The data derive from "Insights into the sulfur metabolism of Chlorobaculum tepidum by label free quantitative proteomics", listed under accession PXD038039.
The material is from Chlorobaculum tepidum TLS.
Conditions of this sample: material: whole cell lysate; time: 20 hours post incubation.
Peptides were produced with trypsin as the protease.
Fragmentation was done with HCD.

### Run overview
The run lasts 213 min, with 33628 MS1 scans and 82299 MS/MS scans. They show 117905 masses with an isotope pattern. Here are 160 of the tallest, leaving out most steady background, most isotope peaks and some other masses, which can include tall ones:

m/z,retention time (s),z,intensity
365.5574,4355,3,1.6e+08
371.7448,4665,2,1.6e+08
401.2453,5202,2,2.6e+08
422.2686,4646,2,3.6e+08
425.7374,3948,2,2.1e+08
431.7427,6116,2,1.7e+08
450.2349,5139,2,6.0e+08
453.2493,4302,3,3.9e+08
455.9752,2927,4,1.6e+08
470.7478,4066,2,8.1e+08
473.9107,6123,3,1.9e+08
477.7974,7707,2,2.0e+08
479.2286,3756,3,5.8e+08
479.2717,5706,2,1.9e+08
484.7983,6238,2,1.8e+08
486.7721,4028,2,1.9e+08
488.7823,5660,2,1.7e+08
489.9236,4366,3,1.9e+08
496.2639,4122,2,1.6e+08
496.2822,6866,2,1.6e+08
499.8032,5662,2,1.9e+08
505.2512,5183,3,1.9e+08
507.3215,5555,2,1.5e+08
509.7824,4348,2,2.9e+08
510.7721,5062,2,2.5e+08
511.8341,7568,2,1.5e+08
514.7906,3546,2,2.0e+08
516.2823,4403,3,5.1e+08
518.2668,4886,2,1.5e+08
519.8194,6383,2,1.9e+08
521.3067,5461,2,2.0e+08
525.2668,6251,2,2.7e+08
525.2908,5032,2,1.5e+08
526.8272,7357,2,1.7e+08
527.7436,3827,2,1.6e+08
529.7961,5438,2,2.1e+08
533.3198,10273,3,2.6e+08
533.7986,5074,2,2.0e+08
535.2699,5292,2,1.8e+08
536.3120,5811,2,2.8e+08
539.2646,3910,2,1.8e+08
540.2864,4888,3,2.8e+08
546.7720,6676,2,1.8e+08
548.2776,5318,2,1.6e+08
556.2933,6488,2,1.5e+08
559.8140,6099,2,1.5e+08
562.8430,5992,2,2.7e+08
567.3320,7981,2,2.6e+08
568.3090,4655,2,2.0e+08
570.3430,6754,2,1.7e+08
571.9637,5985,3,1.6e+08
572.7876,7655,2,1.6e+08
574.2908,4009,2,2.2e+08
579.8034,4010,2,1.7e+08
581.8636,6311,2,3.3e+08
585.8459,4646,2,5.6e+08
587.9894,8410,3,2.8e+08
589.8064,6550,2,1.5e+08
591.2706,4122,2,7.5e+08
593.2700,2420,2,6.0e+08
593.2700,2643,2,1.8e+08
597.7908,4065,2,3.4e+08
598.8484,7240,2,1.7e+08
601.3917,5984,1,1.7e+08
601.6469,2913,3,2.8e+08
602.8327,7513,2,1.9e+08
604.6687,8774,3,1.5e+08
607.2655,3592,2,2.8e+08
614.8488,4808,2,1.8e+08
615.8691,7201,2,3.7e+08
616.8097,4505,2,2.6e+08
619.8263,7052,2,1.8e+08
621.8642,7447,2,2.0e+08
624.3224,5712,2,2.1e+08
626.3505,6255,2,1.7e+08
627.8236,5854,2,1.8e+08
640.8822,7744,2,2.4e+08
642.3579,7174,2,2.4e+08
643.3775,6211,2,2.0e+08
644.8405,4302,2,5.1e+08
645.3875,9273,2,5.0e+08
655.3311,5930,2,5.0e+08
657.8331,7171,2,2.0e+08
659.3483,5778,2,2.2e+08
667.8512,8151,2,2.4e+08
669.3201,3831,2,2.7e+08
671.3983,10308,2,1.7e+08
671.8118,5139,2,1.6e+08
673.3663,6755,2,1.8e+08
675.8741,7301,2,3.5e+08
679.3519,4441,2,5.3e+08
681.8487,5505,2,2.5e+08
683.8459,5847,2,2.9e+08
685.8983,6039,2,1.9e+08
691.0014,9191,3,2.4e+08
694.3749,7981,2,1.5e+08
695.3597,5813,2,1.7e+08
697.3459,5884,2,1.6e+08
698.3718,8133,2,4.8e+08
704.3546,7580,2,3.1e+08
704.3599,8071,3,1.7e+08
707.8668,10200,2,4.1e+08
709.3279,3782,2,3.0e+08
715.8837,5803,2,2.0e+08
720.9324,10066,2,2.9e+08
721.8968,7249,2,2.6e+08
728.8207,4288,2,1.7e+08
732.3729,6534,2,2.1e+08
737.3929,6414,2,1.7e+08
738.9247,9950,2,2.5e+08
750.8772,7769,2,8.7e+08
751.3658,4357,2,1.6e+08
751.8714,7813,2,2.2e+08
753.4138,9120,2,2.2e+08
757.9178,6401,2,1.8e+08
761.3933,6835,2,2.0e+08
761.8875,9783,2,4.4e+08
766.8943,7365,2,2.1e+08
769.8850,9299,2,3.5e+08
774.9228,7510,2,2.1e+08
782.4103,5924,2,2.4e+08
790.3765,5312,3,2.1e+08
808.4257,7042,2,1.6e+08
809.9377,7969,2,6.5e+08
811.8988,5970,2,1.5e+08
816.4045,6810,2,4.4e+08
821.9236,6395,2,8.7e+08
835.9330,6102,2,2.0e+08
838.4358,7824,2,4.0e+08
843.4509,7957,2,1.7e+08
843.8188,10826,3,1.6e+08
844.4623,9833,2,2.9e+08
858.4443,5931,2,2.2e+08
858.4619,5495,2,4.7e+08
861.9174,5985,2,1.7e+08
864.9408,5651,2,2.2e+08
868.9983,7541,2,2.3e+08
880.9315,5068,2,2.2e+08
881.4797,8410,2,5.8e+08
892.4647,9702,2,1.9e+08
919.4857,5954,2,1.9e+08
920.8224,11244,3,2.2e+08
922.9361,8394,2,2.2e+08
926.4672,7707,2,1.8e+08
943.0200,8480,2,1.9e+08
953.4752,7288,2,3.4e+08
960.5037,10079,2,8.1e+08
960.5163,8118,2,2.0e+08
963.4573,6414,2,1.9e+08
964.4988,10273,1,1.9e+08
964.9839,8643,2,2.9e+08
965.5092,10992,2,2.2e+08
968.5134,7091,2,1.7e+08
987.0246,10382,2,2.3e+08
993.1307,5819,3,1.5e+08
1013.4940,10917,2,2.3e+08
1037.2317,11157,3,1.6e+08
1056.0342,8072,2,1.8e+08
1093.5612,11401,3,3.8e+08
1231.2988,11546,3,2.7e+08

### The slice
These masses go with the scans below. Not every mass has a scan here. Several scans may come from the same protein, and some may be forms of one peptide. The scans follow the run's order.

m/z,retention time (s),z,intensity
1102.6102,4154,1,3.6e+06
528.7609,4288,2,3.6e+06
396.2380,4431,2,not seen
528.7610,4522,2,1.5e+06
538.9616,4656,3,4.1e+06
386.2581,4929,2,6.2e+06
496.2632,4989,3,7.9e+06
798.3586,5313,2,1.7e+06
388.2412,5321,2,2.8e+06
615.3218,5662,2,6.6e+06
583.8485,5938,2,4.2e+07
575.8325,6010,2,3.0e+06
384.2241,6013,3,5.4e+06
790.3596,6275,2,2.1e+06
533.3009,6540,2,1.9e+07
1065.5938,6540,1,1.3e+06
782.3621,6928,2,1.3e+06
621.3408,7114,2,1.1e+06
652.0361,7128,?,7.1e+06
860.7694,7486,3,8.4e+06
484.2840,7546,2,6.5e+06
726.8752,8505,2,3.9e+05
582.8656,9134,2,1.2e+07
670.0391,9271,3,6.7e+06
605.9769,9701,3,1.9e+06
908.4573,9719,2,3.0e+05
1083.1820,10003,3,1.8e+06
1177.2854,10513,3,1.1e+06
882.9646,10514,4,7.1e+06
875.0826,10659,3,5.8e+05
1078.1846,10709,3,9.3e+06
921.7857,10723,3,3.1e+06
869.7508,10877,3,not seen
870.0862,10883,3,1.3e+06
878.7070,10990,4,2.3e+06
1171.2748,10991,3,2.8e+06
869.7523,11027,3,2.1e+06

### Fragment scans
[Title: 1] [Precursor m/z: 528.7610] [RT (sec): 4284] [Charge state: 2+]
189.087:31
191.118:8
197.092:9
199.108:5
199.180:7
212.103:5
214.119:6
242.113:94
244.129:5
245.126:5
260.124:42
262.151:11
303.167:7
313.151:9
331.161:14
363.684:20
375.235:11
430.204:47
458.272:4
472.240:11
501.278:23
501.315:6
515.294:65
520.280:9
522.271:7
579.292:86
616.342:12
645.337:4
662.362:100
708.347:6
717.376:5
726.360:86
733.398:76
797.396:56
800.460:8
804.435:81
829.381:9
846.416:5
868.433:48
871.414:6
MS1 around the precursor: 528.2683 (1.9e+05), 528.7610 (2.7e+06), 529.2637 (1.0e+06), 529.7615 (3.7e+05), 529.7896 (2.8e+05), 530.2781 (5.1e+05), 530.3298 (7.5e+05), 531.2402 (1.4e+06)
Candidate peptides: {"STAAFGM(+15.99)LSR": "99%"}
Fragment assignments:
- b2, 189.09
- b3-H2O, 242.11
- int TAA, 244.13
- y2-NH3, 245.13
- b3, 260.12
- y2, 262.15
- a4, 303.17
- b4-H2O, 313.15
- b4, 331.16
- y6++, 363.68
- y3, 375.24
- y4-CH4SO, 458.27
- y5-CH4SO, 515.29
- y4, 522.27
- y5, 579.29
- y6-CH4SO, 662.36
- y6-H2O, 708.35
- y6, 726.36
- y7-CH4SO, 733.40
- y7, 797.40
- y8-CH4SO, 804.44
- y8, 868.43

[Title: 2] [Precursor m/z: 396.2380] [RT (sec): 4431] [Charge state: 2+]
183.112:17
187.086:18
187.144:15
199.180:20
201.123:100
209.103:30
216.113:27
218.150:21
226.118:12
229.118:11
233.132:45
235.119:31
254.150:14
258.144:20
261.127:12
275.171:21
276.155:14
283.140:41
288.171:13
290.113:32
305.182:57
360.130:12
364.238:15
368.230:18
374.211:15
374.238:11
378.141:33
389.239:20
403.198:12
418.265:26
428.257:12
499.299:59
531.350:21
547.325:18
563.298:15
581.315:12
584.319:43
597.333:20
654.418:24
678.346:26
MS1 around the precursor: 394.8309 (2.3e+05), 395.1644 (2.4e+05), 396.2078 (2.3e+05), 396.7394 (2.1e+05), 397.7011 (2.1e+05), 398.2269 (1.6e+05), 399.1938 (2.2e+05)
Candidate peptides: {"M(+15.99)LIISAK": "95%"}
Fragment assignments:
- y2-NH3, 201.12
- y2, 218.15
- a2, 233.13
- b2, 261.13
- y3, 305.18
- precursor-CH4SO++, 364.24
- b3, 374.21
- y4, 418.27
- y5, 531.35

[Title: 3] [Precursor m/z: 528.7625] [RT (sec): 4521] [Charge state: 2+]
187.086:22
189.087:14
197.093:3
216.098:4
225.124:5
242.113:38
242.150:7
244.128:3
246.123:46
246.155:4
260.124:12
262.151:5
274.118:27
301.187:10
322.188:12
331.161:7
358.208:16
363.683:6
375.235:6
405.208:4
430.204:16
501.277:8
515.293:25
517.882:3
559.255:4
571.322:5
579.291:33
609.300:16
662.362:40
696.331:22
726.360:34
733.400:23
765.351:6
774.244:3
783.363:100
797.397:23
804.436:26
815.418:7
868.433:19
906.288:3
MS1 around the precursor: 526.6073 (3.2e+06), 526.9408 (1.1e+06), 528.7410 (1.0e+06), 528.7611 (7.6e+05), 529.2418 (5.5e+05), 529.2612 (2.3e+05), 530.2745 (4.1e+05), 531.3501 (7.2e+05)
Same precursor as scan 1, but 4 min later. Recurring here: that scan's b4, y2, y3, y5, y6, y6++, y7 and y8.
Candidate peptides: {"STAAFGM(+15.99)LSR": "99%"}
Fragment assignments:
- b2, 189.09
- b3-H2O, 242.11
- int TAA, 244.13
- b3, 260.12
- y2, 262.15
- b4, 331.16
- y3-NH3, 358.21
- y6++, 363.68
- y3, 375.24
- y5-CH4SO, 515.29
- y5, 579.29
- y6-CH4SO, 662.36
- y6, 726.36
- y7-CH4SO, 733.40
- y7, 797.40
- y8-CH4SO, 804.44
- y8, 868.43
Likely co-fragmented peptide: SWSSGFTER (2+, m/z 528.74): b2 274.12, y3 405.21, y5 609.30, y6 696.33, y7 783.36

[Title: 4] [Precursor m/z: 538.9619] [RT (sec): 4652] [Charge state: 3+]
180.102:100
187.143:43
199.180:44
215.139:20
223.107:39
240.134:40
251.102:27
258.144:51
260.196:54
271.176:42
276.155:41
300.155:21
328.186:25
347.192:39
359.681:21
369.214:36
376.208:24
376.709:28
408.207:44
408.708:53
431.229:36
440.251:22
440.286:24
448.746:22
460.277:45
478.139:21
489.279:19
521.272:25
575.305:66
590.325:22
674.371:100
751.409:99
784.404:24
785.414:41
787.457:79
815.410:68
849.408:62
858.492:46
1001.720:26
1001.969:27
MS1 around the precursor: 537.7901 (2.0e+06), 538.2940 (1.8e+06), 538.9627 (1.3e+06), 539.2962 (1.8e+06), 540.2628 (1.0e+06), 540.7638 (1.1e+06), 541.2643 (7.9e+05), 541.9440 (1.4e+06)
Candidate peptides: {"KEKDQQALVDLAEK": "99%"}
Fragment assignments:
- b2-H2O, 240.13
- b2, 258.14
- y2, 276.16
- int DLA, 300.16
- int LVD, 328.19
- y3, 347.19
- b3-NH3, 369.21
- y4, 460.28
- y5, 575.31
- y6, 674.37
- y7, 787.46
- y8, 858.49

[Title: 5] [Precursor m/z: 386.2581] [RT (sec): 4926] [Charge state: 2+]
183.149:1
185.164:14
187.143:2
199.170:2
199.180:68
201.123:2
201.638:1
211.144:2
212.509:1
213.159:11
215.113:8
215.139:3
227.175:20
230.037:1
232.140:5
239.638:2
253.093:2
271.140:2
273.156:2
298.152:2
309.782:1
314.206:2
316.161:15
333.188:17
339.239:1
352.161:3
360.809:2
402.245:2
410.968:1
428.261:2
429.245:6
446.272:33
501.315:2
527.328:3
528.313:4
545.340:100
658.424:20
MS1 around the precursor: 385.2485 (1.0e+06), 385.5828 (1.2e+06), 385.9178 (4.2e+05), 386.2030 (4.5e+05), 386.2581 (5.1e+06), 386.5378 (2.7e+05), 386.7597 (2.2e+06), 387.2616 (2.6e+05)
Candidate peptides: {"IIVLTGR": "99%"}
Fragment assignments:
- int IV-CO, 185.16
- int LT-CO, 187.14
- a2, 199.18
- int IV, 213.16
- y2-NH3, 215.11
- int LT, 215.14
- b2, 227.18
- y2, 232.14
- int VLT, 314.21
- y3-NH3, 316.16
- y3, 333.19
- y4-H2O, 428.26
- y4-NH3, 429.25
- y4, 446.27
- y5-H2O, 527.33
- y5-NH3, 528.31
- y5, 545.34
- y6, 658.42

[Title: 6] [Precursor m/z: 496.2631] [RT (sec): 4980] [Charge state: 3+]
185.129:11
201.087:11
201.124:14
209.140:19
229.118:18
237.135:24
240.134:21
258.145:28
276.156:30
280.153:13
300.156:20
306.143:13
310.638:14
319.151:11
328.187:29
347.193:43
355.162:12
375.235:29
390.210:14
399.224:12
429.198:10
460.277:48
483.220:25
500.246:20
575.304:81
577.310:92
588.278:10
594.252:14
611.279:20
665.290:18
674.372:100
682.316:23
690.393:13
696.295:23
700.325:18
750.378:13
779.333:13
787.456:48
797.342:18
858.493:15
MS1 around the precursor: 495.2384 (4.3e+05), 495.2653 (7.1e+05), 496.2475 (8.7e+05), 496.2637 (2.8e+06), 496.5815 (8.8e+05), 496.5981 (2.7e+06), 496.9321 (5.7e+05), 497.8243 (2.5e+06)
Relative to scan 4, the neutral mass is about 128.10 Da lighter. Shared peaks include scan 4's y2, y3, y4, y5, y6, y7 and y8.
Candidate peptides: {"EKDQQALVDLAEK": "99%"}
Fragment assignments:
- int AL, 185.13
- int AE, 201.09
- int DL-CO, 201.12
- int DL, 229.12
- b2-H2O, 240.13
- b2, 258.15
- y2, 276.16
- int DLA, 300.16
- b5-H2O++, 306.14
- int LVD, 328.19
- y3, 347.19
- b3-H2O, 355.16
- int ALVD, 399.22
- int DLAE, 429.20
- y4, 460.28
- b4-H2O, 483.22
- int KDQQ, 500.25
- y5, 575.30
- b5-H2O, 611.28
- y6, 674.37
- b6-H2O, 682.32
- b6, 700.33
- y7, 787.46
- y8, 858.49

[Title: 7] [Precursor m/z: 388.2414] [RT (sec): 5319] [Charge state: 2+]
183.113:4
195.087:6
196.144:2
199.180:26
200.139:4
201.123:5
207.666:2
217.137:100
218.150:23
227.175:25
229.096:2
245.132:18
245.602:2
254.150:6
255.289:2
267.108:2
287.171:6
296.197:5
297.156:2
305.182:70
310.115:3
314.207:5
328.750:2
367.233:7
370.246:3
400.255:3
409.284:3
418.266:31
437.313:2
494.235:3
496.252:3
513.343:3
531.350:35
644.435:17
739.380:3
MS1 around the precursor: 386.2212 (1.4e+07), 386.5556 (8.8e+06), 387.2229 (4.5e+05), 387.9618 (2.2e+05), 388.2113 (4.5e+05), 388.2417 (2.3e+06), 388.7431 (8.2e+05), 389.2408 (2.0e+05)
Against scan 2, the neutral mass is about 15.99 Da lighter. Recurring here: scan 2's y2, y3, y4 and y5. Shifted by that mass: scan 2's b2 to 245.13.
Candidate peptides: {"MLIISAK": "99%"}
Fragment assignments:
- int LI-CO, 199.18
- y2-H2O, 200.14
- y2-NH3, 201.12
- a2, 217.14
- y2, 218.15
- int LI, 227.18
- b2, 245.13
- y3-H2O, 287.17
- y3, 305.18
- y6-NH3++, 314.21
- y4-H2O, 400.26
- y4, 418.27
- y5-H2O, 513.34
- y5, 531.35
- y6, 644.44

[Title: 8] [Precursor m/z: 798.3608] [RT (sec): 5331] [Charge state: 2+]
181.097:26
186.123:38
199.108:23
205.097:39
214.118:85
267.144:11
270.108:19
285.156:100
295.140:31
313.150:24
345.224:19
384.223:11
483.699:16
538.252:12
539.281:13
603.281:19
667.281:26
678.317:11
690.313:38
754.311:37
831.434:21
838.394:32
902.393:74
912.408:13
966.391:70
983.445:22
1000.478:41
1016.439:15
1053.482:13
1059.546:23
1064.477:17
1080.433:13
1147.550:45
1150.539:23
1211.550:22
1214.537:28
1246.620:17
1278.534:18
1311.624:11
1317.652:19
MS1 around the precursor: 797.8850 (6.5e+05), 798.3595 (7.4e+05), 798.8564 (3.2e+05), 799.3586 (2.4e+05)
Candidate peptides: {"GFLPTNPDSPM(+15.99)M(+15.99)EK": "90%"}
Fragment assignments:
- b2, 205.10
- int PTN-H2O, 295.14
- int PTN, 313.15
- y8++, 483.70
- y5-CH4SO, 603.28
- y5, 667.28
- y6-CH4SO, 690.31
- y6, 754.31
- y8-CH4SO, 902.39
- b9-NH3, 912.41
- y8, 966.39
- y9-CH4SO, 1016.44
- y9, 1080.43
- y11-CH4SO, 1214.54
- y11, 1278.53
Likely co-fragmented peptide: NVAVFGGGNTAM(+15.99)DAVR (2+, m/z 797.88): b2 214.12, b3 285.16, y3 345.22, b4 384.22, y11 1064.48, y12 1211.55

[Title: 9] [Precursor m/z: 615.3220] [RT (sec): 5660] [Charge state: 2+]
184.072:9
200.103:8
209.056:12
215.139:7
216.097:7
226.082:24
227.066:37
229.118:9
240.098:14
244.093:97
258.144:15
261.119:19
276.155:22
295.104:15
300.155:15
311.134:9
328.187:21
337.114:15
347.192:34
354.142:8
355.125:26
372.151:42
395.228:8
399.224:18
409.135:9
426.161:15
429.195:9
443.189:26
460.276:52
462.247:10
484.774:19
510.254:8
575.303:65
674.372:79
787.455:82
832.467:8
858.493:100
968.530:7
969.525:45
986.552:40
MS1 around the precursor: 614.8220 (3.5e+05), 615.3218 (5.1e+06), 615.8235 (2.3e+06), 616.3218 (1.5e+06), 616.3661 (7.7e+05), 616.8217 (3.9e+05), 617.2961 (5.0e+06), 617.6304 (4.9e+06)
Compared with scan 6, this peptide measures about 257.14 Da lighter. The peaks in common include scan 6's y2, y3, y4, y5, y6, y7 and y8. Shifted by that mass: scan 6's b6 to 443.19 (b4 here).
Candidate peptides: {"DQQALVDLAEK": "99%"}
Fragment assignments:
- int QA, 200.10
- a2, 216.10
- b2-H2O, 226.08
- b2-NH3, 227.07
- int DL, 229.12
- b2, 244.09
- y2-H2O, 258.14
- y2, 276.16
- int DLA, 300.16
- int LVD, 328.19
- y3, 347.19
- b3-H2O, 354.14
- b3-NH3, 355.13
- b3, 372.15
- int ALVD, 399.22
- b4-NH3, 426.16
- int DLAE, 429.20
- b4, 443.19
- y4, 460.28
- y9-H2O++, 484.77
- y5, 575.30
- y6, 674.37
- y7, 787.46
- y8, 858.49
- y9-NH3, 969.53
- y9, 986.55

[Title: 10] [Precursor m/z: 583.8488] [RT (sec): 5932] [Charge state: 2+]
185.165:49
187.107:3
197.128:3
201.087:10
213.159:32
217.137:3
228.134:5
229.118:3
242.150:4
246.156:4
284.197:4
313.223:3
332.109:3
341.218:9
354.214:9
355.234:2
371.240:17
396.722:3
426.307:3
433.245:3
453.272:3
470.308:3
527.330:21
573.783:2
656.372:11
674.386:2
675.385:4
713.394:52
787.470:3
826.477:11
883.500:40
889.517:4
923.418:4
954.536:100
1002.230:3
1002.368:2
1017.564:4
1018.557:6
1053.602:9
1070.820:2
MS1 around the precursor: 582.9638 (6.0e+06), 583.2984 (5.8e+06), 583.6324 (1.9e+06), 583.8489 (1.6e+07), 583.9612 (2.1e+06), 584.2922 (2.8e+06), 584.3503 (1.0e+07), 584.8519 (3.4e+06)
Candidate peptides: {"IVAGLGEGVPVR": "99%"}
Fragment assignments:
- a2, 185.17
- int VP, 197.13
- b2, 213.16
- int VAG, 228.13
- int AGL, 242.15
- b3, 284.20
- a4, 313.22
- b4, 341.22
- y3-NH3, 354.21
- y3, 371.24
- y9-H2O++, 433.25
- y4, 470.31
- y5, 527.33
- y6, 656.37
- y7, 713.39
- y8, 826.48
- y9, 883.50
- y10, 954.54
- y11, 1053.60

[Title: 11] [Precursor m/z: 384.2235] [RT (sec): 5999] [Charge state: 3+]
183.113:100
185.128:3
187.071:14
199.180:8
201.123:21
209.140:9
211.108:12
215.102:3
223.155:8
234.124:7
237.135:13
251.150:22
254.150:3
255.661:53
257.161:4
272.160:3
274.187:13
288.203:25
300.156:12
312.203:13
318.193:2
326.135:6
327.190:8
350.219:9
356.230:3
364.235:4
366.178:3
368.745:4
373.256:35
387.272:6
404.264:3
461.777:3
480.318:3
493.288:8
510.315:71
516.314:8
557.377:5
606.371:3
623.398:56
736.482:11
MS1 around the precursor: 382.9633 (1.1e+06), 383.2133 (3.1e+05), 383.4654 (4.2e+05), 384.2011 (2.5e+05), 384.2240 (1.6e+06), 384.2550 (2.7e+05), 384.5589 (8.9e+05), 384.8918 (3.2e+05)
Candidate peptides: {"EVDAIIHVVR": "99%"}
Fragment assignments:
- int AI, 185.13
- int DA, 187.07
- a2, 201.12
- int HV-CO, 209.14
- b2-H2O, 211.11
- int VD, 215.10
- int IH-CO, 223.16
- int HV, 237.14
- int IH, 251.15
- y4++, 255.66
- y2-NH3, 257.16
- y2, 274.19
- int DAI, 300.16
- y5++, 312.20
- b3-H2O, 326.14
- int IHV, 350.22
- y3-NH3, 356.23
- int IIH, 364.24
- y6++, 368.75
- y3, 373.26
- y7++, 404.26
- y8++, 461.78
- y4-NH3, 493.29
- y4, 510.32
- y5-NH3, 606.37
- y5, 623.40
- y6, 736.48

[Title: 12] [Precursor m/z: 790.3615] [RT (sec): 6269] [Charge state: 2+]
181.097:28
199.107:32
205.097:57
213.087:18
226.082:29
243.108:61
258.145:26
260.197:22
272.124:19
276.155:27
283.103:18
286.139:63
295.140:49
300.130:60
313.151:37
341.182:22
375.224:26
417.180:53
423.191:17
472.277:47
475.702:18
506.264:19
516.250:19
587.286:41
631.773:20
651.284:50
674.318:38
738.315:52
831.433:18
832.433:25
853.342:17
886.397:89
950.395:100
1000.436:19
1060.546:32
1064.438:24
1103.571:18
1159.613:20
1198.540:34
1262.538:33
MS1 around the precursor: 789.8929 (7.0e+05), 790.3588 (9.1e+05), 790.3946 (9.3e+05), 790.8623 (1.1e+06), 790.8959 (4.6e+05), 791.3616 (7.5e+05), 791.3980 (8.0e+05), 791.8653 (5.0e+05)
Against scan 8, this peptide measures about 16.00 Da lighter. The peaks in common include that scan's b2. Moved by the same mass, divided by the ion's charge: scan 8's y5 to 651.28, y6 to 738.32, y8 to 950.40, y8++ to 475.70, y9 to 1064.44.
Candidate peptides: {"GFLPTNPDSPMM(+15.99)EK": "95%"}
Fragment assignments:
- b2, 205.10
- y2-H2O, 258.15
- y2, 276.16
- int PTN-H2O, 295.14
- int PTN, 313.15
- y3, 423.19
- y8++, 475.70
- y5-CH4SO, 587.29
- y11++, 631.77
- y5, 651.28
- y6-CH4SO, 674.32
- y6, 738.32
- y7, 853.34
- y8-CH4SO, 886.40
- y8, 950.40
- y9-CH4SO, 1000.44
- y9, 1064.44
- y11-CH4SO, 1198.54
- y11, 1262.54

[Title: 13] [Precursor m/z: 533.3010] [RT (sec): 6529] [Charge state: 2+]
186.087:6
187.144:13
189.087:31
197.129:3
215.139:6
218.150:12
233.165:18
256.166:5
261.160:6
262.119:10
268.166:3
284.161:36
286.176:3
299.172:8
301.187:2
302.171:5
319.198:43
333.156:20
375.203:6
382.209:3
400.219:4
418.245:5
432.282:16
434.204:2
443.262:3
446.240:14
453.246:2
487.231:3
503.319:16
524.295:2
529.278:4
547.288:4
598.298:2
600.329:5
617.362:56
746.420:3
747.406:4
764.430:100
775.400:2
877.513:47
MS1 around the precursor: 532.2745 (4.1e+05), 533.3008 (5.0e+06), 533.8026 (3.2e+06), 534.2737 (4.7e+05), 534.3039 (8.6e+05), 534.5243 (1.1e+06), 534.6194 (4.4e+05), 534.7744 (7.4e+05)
Candidate peptides: {"STLFNAITAK": "99%"}
Fragment assignments:
- int NA, 186.09
- int TL-CO, 187.14
- b2, 189.09
- int TL-H2O, 197.13
- int TL, 215.14
- y2, 218.15
- int LF-CO, 233.17
- int LF, 261.16
- int FN, 262.12
- int AIT-H2O, 268.17
- b3-H2O, 284.16
- int AIT, 286.18
- int NAI, 299.17
- y3-H2O, 301.19
- b3, 302.17
- y3, 319.20
- int FNA, 333.16
- int LFN, 375.20
- int NAIT, 400.22
- y4, 432.28
- int LFNA, 446.24
- y5, 503.32
- precursor-H2O++, 524.30
- y6-NH3, 600.33
- y6, 617.36
- y7-H2O, 746.42
- b7, 747.41
- y7, 764.43
- y8, 877.51

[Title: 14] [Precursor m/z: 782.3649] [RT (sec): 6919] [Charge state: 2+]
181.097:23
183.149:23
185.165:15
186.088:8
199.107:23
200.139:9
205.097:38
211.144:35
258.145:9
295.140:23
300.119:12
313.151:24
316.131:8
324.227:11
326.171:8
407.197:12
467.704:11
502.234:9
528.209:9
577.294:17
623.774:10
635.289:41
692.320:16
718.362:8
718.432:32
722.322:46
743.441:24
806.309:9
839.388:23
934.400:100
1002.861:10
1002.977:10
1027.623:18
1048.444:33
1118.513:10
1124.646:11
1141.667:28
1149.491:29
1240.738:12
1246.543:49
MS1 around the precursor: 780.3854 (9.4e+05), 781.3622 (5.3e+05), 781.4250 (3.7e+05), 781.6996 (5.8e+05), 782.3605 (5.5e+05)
Relative to scan 12, the neutral mass is about 15.99 Da lighter. Shared peaks include that scan's b2. Moved by the same mass, divided by the ion's charge: scan 12's y3 to 407.20, y5 to 635.29, y6 to 722.32, y8 to 934.40, y8++ to 467.70.
Candidate peptides: {"GFLPTNPDSPMMEK": "99%"}
Fragment assignments:
- int PT-H2O, 181.10
- int LP-CO, 183.15
- int PT, 199.11
- b2, 205.10
- int LP, 211.14
- y2-H2O, 258.15
- int PTN-H2O, 295.14
- int PDS, 300.12
- int PTN, 313.15
- int SPM, 316.13
- y3, 407.20
- y8++, 467.70
- int PDSPM, 528.21
- y11++, 623.77
- y5, 635.29
- y6, 722.32
- y8, 934.40
- y9, 1048.44
- y10, 1149.49
- y11, 1246.54

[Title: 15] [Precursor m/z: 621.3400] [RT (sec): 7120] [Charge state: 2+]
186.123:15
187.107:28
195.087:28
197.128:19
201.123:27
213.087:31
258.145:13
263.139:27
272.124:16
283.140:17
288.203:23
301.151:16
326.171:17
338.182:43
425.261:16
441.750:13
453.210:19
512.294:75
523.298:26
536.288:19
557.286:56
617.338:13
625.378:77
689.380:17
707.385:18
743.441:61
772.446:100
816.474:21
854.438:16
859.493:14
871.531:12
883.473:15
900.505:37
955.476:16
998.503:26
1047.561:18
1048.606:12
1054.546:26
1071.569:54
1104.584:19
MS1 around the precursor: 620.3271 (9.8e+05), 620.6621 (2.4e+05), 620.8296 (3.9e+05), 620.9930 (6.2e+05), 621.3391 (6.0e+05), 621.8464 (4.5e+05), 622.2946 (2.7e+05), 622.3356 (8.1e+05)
Candidate peptides: {"GLGNQFLSHIR": "99%"}
Fragment assignments:
- int LS, 201.12
- y2, 288.20
- int LSH, 338.18
- y3, 425.26
- y7-H2O++, 441.75
- b5-NH3, 453.21
- y4, 512.29
- y9++, 536.29
- y5, 625.38
- y6, 772.45
- y7-NH3, 883.47
- y7, 900.51
- y9-NH3, 1054.55
- y9, 1071.57

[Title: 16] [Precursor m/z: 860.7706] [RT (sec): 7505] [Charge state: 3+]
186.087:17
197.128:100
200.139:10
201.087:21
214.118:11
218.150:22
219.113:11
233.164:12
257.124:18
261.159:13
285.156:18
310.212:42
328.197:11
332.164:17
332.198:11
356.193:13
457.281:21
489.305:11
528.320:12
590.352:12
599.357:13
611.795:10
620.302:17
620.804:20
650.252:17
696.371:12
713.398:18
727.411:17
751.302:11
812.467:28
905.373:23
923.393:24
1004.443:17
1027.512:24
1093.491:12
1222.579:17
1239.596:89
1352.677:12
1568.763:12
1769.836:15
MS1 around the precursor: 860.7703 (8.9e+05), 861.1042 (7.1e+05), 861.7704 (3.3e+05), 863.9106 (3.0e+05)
Candidate peptides: {"PVLFAANVAETDLPDGNEHTATVAK": "99%"}
Fragment assignments:
- int AN, 186.09
- b2, 197.13
- y2-H2O, 200.14
- int AE, 201.09
- int NV, 214.12
- y2, 218.15
- int FA, 219.11
- int LF-CO, 233.16
- int AAN, 257.12
- int LF, 261.16
- int ANV, 285.16
- b3, 310.21
- int LFA, 332.20
- int AANV, 356.19
- b4, 457.28
- y5, 489.31
- b5, 528.32
- y6, 590.35
- b6, 599.36
- y12-NH3++, 611.80
- y12++, 620.30
- y12++ isotope, 620.80
- int PDGNEH, 650.25
- b7-NH3, 696.37
- b7, 713.40
- y7, 727.41
- b8, 812.47
- y10, 1027.51
- y12-NH3, 1222.58
- y12, 1239.60
- y13, 1352.68
- y15, 1568.76

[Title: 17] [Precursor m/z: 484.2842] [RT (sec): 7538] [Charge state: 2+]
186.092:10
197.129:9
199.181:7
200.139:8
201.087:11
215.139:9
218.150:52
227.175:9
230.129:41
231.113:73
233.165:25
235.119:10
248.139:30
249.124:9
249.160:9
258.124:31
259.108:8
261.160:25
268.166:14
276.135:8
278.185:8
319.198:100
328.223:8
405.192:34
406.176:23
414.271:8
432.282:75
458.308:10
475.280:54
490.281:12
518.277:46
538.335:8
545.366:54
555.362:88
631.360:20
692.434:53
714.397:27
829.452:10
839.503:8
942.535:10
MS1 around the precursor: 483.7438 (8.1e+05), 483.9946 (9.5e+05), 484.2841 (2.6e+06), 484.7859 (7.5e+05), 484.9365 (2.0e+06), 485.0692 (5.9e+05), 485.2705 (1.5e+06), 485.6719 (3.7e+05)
Candidate peptides: {"QFFLITAK": "99%"}
Fragment assignments:
- int IT-H2O, 197.13
- int LI-CO, 199.18
- y2-H2O, 200.14
- int IT, 215.14
- y2, 218.15
- int LI, 227.18
- int FL-CO, 233.17
- a2, 248.14
- b2-H2O, 258.12
- b2-NH3, 259.11
- int FL, 261.16
- b2, 276.14
- y3, 319.20
- int LIT, 328.22
- b3-H2O, 405.19
- b3-NH3, 406.18
- y4-H2O, 414.27
- y4, 432.28
- precursor-H2O++, 475.28
- b4-H2O, 518.28
- y5, 545.37
- b5-H2O, 631.36
- y6, 692.43
- y7, 839.50

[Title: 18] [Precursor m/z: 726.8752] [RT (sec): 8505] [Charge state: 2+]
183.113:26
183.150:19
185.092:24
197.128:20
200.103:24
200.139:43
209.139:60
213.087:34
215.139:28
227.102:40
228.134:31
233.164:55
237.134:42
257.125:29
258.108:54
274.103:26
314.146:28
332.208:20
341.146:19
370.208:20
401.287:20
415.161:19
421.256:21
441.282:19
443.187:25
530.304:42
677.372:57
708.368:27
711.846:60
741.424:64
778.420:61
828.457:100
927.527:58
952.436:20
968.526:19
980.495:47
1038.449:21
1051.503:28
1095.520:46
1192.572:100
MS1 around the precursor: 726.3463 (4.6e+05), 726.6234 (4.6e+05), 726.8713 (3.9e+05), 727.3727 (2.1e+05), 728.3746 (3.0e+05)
Candidate peptides: {"AQEGVGEVLFFTR": "60%"}
Fragment assignments:
- b2, 200.10
- y8, 968.53
Likely co-fragmented peptide: HVLATEGDEVKAGDPLTDGAVSPQDILR (4+, m/z 726.62): b2 237.13, y3 401.29, b4 421.26, b7 708.37, y6 741.42, y7 828.46, y8 927.53, b9 952.44, b10 1051.50

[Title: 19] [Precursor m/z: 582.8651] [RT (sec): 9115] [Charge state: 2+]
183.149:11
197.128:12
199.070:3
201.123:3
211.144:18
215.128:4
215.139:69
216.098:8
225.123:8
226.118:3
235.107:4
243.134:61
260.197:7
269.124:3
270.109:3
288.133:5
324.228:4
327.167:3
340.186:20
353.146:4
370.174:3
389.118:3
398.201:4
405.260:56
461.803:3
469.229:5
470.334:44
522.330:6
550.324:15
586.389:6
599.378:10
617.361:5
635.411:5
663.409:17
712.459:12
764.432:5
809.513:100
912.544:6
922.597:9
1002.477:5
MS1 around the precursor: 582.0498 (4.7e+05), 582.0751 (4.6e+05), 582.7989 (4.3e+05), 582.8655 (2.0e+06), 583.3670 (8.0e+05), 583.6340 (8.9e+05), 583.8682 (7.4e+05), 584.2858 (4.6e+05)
Candidate peptides: {"EIIPLEPLIK": "99%"}
Fragment assignments:
- int IP-CO, 183.15
- int IP, 211.14
- a2, 215.14
- b2-H2O, 225.12
- b2, 243.13
- y2, 260.20
- int IIP, 324.23
- int PLE, 340.19
- y7++, 405.26
- y8++, 461.80
- y4, 470.33
- int PLEPL, 550.32
- y5, 599.38
- int PLEPLI, 663.41
- y6, 712.46
- y7, 809.51
- y8, 922.60

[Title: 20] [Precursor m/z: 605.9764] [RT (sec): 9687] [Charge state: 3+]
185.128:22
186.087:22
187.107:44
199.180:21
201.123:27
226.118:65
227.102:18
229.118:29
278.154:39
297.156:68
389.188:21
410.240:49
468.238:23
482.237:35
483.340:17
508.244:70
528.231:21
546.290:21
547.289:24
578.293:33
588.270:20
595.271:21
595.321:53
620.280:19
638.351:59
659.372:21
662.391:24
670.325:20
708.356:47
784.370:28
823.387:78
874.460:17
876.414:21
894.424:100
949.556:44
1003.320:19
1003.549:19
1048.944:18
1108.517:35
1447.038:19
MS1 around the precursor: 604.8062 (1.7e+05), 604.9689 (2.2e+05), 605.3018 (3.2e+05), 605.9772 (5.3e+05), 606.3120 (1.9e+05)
Candidate peptides: {"NAPQALIDVADTVTEMK": "99%"}
Fragment assignments:
- int AL, 185.13
- b2, 186.09
- int TV, 201.12
- int PQ, 226.12
- int ID, 229.12
- y2, 278.15
- int APQ, 297.16
- y3-H2O, 389.19
- int PQAL, 410.24
- b5, 482.24
- y4, 508.24
- b6-NH3, 578.29
- b6, 595.32
- int PQALID, 638.35
- y6, 708.36
- y7, 823.39
- y8-H2O, 876.41
- y8, 894.42
- y10, 1108.52

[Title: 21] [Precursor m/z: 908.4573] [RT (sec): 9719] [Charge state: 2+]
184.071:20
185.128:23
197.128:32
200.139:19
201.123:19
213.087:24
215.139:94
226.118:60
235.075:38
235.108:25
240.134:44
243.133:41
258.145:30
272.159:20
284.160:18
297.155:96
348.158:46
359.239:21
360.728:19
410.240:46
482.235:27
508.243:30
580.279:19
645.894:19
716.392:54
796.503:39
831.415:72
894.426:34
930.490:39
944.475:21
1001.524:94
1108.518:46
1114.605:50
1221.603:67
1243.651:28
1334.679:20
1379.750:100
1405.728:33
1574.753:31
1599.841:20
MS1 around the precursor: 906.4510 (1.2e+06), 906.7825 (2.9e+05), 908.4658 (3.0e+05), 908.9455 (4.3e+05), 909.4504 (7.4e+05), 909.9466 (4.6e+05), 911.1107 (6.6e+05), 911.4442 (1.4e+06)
The same neutral mass as scan 20, in a different charge state. The peaks in common include scan 20's b5, y4, y8 and y10.
Candidate peptides: {"NAPQALIDVADTVTEMK": "90%"}
Fragment assignments:
- b5, 482.24
- y4, 508.24
- y8, 894.43
- y10, 1108.52
- y11, 1221.60
- y12, 1334.68
- y13, 1405.73
Likely co-fragmented peptide: ELSDEELAVDIEDAIR (2+, m/z 908.94): b2 243.13, y3 359.24, y6 716.39, y7 831.42, y8 930.49, y9 1001.52, y10 1114.61, y11 1243.65, y14 1574.75

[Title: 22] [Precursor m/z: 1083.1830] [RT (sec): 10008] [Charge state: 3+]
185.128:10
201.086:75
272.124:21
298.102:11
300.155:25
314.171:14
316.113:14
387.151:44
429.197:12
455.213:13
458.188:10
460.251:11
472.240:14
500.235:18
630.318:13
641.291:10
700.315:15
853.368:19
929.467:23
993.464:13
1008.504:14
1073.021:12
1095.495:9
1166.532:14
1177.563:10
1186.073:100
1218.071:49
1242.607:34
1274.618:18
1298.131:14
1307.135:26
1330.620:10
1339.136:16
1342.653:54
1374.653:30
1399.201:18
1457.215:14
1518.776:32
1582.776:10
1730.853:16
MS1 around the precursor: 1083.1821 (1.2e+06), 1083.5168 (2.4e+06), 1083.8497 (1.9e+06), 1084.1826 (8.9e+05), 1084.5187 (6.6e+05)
Candidate peptides: {"AEADIAELPEEERPDFLESLGLEM(+15.99)SGLDR": "90%"}
Fragment assignments:
- b2, 201.09
- b3, 272.12
- int EAD-H2O, 298.10
- int ADI, 300.16
- int IAE, 314.17
- int EAD, 316.11
- b4, 387.15
- int EADI, 429.20
- y4, 460.25
- a5, 472.24
- b5, 500.24
- y6-CH4SO, 630.32
- int PEEER, 641.29
- b7, 700.32
- y9-CH4SO, 929.47
- y9, 993.46
- y21-CH4SO++, 1186.07
- y21++, 1218.07
- y22-CH4SO++, 1242.61
- y22++, 1274.62
- y23-CH4SO++, 1307.14
- y23-NH3++, 1330.62
- y23++, 1339.14
- y24-CH4SO++, 1342.65
- y24++, 1374.65
- y14-CH4SO, 1518.78
- y14, 1582.78
- y16-CH4SO, 1730.85

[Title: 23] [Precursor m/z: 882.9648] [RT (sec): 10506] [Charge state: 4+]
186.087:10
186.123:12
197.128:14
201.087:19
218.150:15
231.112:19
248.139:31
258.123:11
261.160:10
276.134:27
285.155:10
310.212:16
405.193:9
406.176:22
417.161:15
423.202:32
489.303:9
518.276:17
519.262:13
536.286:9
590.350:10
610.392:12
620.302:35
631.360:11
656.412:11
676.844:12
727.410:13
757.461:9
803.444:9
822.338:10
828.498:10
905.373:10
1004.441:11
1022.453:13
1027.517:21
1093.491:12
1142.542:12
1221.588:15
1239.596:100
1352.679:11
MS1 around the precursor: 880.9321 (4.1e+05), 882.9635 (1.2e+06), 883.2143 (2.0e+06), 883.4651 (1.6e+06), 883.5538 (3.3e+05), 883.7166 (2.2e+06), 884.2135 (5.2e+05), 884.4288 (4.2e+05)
Relative to scan 16, the neutral mass is about 948.54 Da heavier. The peaks in common include that scan's y2, y5, y6, y7, y10, y12, y12++ and y13.
Candidate peptides: {"QFFLITAKPVLFAANVAETDLPDGNEHTATVAK": "90%"}
Fragment assignments:
- int AN, 186.09
- int PV, 197.13
- int AE, 201.09
- y2, 218.15
- a2, 248.14
- b2-H2O, 258.12
- int FL, 261.16
- b2, 276.13
- int ANV, 285.16
- int PVL, 310.21
- b3-H2O, 405.19
- b3-NH3, 406.18
- int AETD, 417.16
- b3, 423.20
- y5, 489.30
- b4-H2O, 518.28
- b4-NH3, 519.26
- b4, 536.29
- y6, 590.35
- y12++, 620.30
- b5-H2O, 631.36
- y13++, 676.84
- y7, 727.41
- b7-H2O, 803.44
- y10, 1027.52
- y11, 1142.54
- y12-H2O, 1221.59
- y12, 1239.60
- y13, 1352.68

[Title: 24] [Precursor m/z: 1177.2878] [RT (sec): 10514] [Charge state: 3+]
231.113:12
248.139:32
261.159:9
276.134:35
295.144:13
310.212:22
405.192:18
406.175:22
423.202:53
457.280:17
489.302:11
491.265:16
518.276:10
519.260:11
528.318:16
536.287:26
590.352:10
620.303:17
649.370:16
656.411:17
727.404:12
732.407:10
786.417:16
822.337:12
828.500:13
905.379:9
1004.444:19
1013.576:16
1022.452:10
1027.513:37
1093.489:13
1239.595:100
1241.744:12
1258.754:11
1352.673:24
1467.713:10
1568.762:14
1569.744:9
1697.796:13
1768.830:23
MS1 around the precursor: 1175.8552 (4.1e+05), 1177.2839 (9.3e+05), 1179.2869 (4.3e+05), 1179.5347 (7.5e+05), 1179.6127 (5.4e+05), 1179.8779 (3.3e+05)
Candidate peptides: {"QFFLITAKPVLFAANVAETDLPDGNEHTATVAK at M+1": "90%"}
Fragment assignments:
- a2, 248.14
- int FL, 261.16
- b2, 276.13
- int FF, 295.14
- int PVL, 310.21
- b3-H2O, 405.19
- b3-NH3, 406.18
- b3, 423.20
- int PVLF, 457.28
- y5, 489.30
- b4-H2O, 518.28
- b4-NH3, 519.26
- int PVLFA, 528.32
- b4, 536.29
- y6, 590.35
- y12++, 620.30
- b5, 649.37
- y7, 727.40
- b6-H2O, 732.41
- y10, 1027.51
- y12, 1239.60
- b11, 1258.75
- y13, 1352.67
- y14, 1467.71
- y15, 1568.76
- y16, 1697.80
- y17, 1768.83

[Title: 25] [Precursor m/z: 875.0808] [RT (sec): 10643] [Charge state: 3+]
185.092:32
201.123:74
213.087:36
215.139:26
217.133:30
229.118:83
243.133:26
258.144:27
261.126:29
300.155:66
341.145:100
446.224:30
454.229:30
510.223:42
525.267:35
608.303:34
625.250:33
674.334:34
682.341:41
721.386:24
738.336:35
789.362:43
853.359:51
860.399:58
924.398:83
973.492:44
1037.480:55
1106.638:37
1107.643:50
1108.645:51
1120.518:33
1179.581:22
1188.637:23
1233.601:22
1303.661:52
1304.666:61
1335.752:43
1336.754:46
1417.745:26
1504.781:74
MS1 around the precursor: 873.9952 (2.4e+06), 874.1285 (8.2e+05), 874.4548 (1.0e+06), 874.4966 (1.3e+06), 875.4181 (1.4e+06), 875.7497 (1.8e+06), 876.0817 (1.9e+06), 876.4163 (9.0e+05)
Candidate peptides: {"IDPAGDIATIETELM(+15.99)LADLDSM(+15.99)EK": "90%"}
Fragment assignments:
- a2, 201.12
- b2, 229.12
- y2-H2O, 258.14
- int DIA, 300.16
- int DPAG, 341.15
- y4-CH4SO, 446.22
- b5, 454.23
- y4, 510.22
- int PAGDIA, 525.27
- y5, 625.25
- y6-CH4SO, 674.33
- b7, 682.34
- y6, 738.34
- y7-CH4SO, 789.36
- y7, 853.36
- y8-CH4SO, 860.40
- y8, 924.40
- y9, 1037.48
- y10-CH4SO, 1120.52
- b12-H2O, 1179.58
- y11-CH4SO, 1233.60

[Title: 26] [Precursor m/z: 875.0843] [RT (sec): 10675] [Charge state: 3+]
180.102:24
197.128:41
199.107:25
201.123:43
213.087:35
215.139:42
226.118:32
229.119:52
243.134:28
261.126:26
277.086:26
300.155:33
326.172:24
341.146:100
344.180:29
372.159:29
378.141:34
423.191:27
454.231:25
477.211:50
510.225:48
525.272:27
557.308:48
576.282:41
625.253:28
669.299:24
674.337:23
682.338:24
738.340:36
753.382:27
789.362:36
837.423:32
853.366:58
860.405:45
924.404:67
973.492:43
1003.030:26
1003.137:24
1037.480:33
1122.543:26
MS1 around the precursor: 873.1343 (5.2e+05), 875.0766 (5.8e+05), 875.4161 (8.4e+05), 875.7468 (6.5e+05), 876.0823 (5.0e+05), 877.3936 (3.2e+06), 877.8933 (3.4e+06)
Same precursor as scan 25. Recurring here: scan 25's b5, b7, y4, y5, y6, y7, y8 and y9.
Candidate peptides: {"IDPAGDIATIETELM(+15.99)LADLDSM(+15.99)EK": "99%"}
Fragment assignments:
- a2, 201.12
- int PAG, 226.12
- b2, 229.12
- int DIA, 300.16
- b3, 326.17
- int DPAG, 341.15
- int TIE, 344.18
- y3, 423.19
- b5, 454.23
- y4, 510.23
- int PAGDIA, 525.27
- y5, 625.25
- y6-CH4SO, 674.34
- b7, 682.34
- y6, 738.34
- b8, 753.38
- y7-CH4SO, 789.36
- y7, 853.37
- y8-CH4SO, 860.41
- y8, 924.40
- y9-CH4SO, 973.49
- y9, 1037.48

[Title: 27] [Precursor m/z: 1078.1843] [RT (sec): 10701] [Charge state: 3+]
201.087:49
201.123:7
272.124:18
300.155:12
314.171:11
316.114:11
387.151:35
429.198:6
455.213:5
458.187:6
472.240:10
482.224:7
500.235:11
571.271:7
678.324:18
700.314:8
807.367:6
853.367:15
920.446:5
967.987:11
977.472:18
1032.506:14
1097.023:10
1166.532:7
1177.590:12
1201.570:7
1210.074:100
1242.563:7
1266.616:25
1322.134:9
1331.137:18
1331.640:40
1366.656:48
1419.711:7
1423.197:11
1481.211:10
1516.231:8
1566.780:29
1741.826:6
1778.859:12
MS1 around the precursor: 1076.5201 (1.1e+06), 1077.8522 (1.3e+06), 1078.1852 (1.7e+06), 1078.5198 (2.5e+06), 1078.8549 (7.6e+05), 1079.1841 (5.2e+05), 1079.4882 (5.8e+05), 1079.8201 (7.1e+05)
Candidate peptides: {"AEADIAELPEEERPDFLESLGLEMSGLDR at M+1": "99%"}
Fragment assignments:
- b2, 201.09
- int SL, 201.12
- b3, 272.12
- int ADI, 300.16
- int IAE, 314.17
- int EAD, 316.11
- b4, 387.15
- int EADI, 429.20
- a5, 472.24
- b5-H2O, 482.22
- b5, 500.24
- b6, 571.27
- y6, 678.32
- b7, 700.31
- y7, 807.37
- y8, 920.45
- y17++, 967.99
- y9, 977.47
- y18++, 1032.51
- y19++, 1097.02
- y11, 1177.59
- y21-NH3++, 1201.57
- y21++, 1210.07
- y22++, 1266.62
- y23-H2O++, 1322.13
- y23++, 1331.14
- y23++ isotope, 1331.64
- y24++, 1366.66
- y13, 1419.71
- y25++, 1423.20
- y27++, 1516.23
- y14, 1566.78
- y16, 1778.86

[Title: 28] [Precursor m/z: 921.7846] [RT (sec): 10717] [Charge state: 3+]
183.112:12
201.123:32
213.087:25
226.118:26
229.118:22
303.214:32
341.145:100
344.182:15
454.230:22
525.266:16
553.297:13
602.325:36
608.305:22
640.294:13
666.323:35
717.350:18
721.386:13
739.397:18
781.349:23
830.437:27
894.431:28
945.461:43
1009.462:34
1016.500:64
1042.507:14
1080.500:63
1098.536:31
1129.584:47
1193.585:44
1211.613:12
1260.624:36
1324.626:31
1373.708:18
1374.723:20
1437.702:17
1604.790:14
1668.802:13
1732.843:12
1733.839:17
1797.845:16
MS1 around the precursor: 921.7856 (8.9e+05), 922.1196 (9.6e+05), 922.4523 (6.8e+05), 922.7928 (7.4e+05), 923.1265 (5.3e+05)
Candidate peptides: {"IDPAGDIATIETELMLADLDSM(+15.99)EKR": "90%"}
Fragment assignments:
- a2, 201.12
- int PAG, 226.12
- b2, 229.12
- y2, 303.21
- int DPAG, 341.15
- int TIE, 344.18
- b5, 454.23
- int PAGDIA, 525.27
- y5-CH4SO, 602.33
- y5, 666.32
- y6-CH4SO, 717.35
- y6, 781.35
- y7-CH4SO, 830.44
- y7, 894.43
- y8-CH4SO, 945.46
- y8, 1009.46
- y9-CH4SO, 1016.50
- y9, 1080.50
- y10-CH4SO, 1129.58
- y10, 1193.59
- y11-CH4SO, 1260.62
- y11, 1324.63
- y12-CH4SO, 1373.71
- y12-CH4SO isotope, 1374.72
- y12, 1437.70
- y15-CH4SO, 1732.84
- y15-CH4SO isotope, 1733.84

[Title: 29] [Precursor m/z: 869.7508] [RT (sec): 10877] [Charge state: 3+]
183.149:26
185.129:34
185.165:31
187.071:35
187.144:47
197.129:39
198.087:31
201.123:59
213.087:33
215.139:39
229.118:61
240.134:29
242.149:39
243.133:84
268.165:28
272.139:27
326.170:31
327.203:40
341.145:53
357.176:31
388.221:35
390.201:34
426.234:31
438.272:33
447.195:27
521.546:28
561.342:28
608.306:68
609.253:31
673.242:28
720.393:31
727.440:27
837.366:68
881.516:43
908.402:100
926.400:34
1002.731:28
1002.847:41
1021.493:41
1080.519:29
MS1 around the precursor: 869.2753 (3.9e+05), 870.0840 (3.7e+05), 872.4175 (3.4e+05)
Against scan 25, this peptide measures about 15.99 Da lighter. Recurring here: that scan's b2. Moved by the same mass: scan 25's y5 to 609.25, y7 to 837.37, y8 to 908.40, y9 to 1021.49.
Candidate peptides: {"IDPAGDIATIETELM(+15.99)LADLDSMEK": "90%"}
Fragment assignments:
- a2, 201.12
- b2, 229.12
- b3, 326.17
- int DPAG, 341.15
- int AGDI, 357.18
- y5, 609.25
- y7, 837.37
- y8, 908.40
- y9, 1021.49

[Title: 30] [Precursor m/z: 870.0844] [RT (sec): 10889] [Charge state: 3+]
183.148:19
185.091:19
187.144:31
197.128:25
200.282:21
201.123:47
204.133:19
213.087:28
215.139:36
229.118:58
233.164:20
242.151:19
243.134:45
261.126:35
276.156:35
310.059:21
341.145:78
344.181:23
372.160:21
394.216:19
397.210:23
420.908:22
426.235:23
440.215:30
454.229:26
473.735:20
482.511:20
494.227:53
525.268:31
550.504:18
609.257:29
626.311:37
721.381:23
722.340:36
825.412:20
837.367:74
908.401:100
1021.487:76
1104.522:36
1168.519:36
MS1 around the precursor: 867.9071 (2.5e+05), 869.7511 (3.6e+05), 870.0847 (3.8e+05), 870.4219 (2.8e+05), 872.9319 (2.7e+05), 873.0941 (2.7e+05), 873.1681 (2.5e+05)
Candidate peptides: {"IDPAGDIATIETELM(+15.99)LADLDSMEK at M+1": "90%"}
Fragment assignments:
- int DP-CO, 185.09
- int TI-CO, 187.14
- int TI-H2O, 197.13
- a2, 201.12
- int DP, 213.09
- int TI, 215.14
- b2, 229.12
- int IE, 243.13
- int LM(+15.99), 261.13
- y2, 276.16
- int DPAG, 341.15
- int TIE, 344.18
- b4, 397.21
- a5, 426.24
- b5, 454.23
- y4, 494.23
- int PAGDIA, 525.27
- y5, 609.26
- y6, 722.34
- y7, 837.37
- y8, 908.40
- y9, 1021.49
- y10-CH4SO, 1104.52
- y10, 1168.52

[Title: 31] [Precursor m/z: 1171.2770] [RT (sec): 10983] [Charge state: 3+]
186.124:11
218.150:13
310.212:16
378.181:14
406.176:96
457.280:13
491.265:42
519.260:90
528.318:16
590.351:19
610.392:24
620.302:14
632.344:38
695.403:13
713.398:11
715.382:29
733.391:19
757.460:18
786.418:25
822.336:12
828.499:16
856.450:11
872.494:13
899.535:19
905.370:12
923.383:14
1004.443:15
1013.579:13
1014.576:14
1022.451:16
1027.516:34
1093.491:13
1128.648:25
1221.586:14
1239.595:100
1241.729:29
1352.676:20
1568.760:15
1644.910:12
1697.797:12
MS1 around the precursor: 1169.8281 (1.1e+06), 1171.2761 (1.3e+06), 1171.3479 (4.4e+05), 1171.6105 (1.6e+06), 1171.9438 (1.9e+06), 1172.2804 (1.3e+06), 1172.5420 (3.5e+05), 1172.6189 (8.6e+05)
Relative to scan 23, the neutral mass is about 17.02 Da lighter. Recurring here: scan 23's y2, y6, y10, y12, y12++ and y13. Moved by the same mass: that scan's b3 to 406.18, b4 to 519.26.
Candidate peptides: {"(-17.03)-QFFLITAKPVLFAANVAETDLPDGNEHTATVAK": "99%"}
Fragment assignments:
- y2, 218.15
- int PVL, 310.21
- a3, 378.18
- b3, 406.18
- int PVLF, 457.28
- a4, 491.27
- b4, 519.26
- int PVLFA, 528.32
- y6, 590.35
- y12++, 620.30
- b5, 632.34
- b6-H2O, 715.38
- b6, 733.39
- b7-H2O, 786.42
- y8, 856.45
- b16++, 872.49
- y10, 1027.52
- b10, 1128.65
- y12-H2O, 1221.59
- y12, 1239.60
- b11, 1241.73
- y13, 1352.68
- y15, 1568.76
- b15, 1644.91
- y16, 1697.80

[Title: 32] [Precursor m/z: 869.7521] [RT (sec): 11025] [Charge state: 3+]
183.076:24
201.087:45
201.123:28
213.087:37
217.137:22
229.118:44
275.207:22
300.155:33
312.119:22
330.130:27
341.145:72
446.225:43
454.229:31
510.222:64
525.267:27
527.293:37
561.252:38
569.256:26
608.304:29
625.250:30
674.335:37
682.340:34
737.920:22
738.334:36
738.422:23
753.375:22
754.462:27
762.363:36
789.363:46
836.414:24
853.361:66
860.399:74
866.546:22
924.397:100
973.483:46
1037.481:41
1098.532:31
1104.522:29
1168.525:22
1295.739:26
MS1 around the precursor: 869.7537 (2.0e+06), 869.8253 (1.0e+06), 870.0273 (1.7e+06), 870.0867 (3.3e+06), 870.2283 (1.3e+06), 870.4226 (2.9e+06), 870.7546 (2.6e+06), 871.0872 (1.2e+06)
Relative to scan 25, this peptide measures about 15.99 Da lighter. Recurring here: scan 25's b5, b7, y4, y5, y6, y7, y8 and y9.
Candidate peptides: {"IDPAGDIATIETELMLADLDSM(+15.99)EK": "99%"}
Fragment assignments:
- a2, 201.12
- b2, 229.12
- int DIA, 300.16
- int DPAG, 341.15
- y4-CH4SO, 446.23
- b5, 454.23
- y4, 510.22
- int PAGDIA, 525.27
- y5-CH4SO, 561.25
- b6, 569.26
- y5, 625.25
- y6-CH4SO, 674.34
- b7, 682.34
- y6, 738.33
- b8, 753.38
- y7-CH4SO, 789.36
- b9-H2O, 836.41
- y7, 853.36
- y8-CH4SO, 860.40
- y8, 924.40
- y9-CH4SO, 973.48
- y9, 1037.48
- y10-CH4SO, 1104.52
- y10, 1168.53

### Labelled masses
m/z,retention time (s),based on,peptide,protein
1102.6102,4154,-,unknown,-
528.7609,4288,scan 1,STAAFGM(+15.99)LSR,btuR
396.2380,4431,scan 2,M(+15.99)LIISAK,ychF
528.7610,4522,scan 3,STAAFGM(+15.99)LSR,btuR
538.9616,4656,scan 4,KEKDQQALVDLAEK,ychF
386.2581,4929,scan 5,IIVLTGR,btuR
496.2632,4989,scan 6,EKDQQALVDLAEK,ychF
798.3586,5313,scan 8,GFLPTNPDSPM(+15.99)M(+15.99)EK,btuR
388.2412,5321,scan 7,MLIISAK,ychF
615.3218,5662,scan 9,DQQALVDLAEK,ychF
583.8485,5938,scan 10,IVAGLGEGVPVR,ychF
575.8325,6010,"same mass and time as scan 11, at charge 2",EVDAIIHVVR,ychF
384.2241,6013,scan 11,EVDAIIHVVR,ychF
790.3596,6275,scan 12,GFLPTNPDSPMM(+15.99)EK,btuR
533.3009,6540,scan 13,STLFNAITAK,ychF
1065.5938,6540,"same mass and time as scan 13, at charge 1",STLFNAITAK,ychF
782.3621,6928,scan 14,GFLPTNPDSPMMEK,btuR
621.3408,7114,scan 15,GLGNQFLSHIR,ychF
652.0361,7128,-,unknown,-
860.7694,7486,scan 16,PVLFAANVAETDLPDGNEHTATVAK,ychF
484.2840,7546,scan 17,QFFLITAK,ychF
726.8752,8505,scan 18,AQEGVGEVLFFTR (uncertain),"btuR, if the peptide is right"
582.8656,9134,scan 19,EIIPLEPLIK,btuR
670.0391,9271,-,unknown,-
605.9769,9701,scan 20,NAPQALIDVADTVTEMK,btuR
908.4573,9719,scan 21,NAPQALIDVADTVTEMK,btuR
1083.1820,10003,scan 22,AEADIAELPEEERPDFLESLGLEM(+15.99)SGLDR,ychF
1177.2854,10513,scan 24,QFFLITAKPVLFAANVAETDLPDGNEHTATVAK at M+1,ychF
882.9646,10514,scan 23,QFFLITAKPVLFAANVAETDLPDGNEHTATVAK,ychF
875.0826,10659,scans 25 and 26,IDPAGDIATIETELM(+15.99)LADLDSM(+15.99)EK,ychF
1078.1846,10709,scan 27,AEADIAELPEEERPDFLESLGLEMSGLDR at M+1,ychF
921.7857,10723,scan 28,IDPAGDIATIETELMLADLDSM(+15.99)EKR,ychF
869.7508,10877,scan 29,IDPAGDIATIETELM(+15.99)LADLDSMEK,ychF
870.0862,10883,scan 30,IDPAGDIATIETELM(+15.99)LADLDSMEK at M+1,ychF
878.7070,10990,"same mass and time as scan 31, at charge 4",(-17.03)-QFFLITAKPVLFAANVAETDLPDGNEHTATVAK,ychF
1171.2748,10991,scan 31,(-17.03)-QFFLITAKPVLFAANVAETDLPDGNEHTATVAK,ychF
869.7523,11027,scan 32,IDPAGDIATIETELMLADLDSM(+15.99)EK,ychF

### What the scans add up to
- Scans 1, 3, 5, 8, 12, 14, 19, 20 and 21: 5 peptides of corrinoid adenosyltransferase (btuR, Q8KDV3). These scans cover residues 17-26, 66-79, 115-124 and 133-156 of its 174 residues. Scan 18 may belong here too.
- Scans 2, 4, 6, 7, 9, 10, 11, 13, 15, 16, 17, 22, 23, 24, 25, 26, 27, 28, 29, 30, 31 and 32: 14 peptides of Ribosome-binding ATPase YchF (ychF, Q8KFN7). These scans cover residues 16-25, 85-105, 119-143, 153-178, 192-224 and 233-268 of its 363 residues.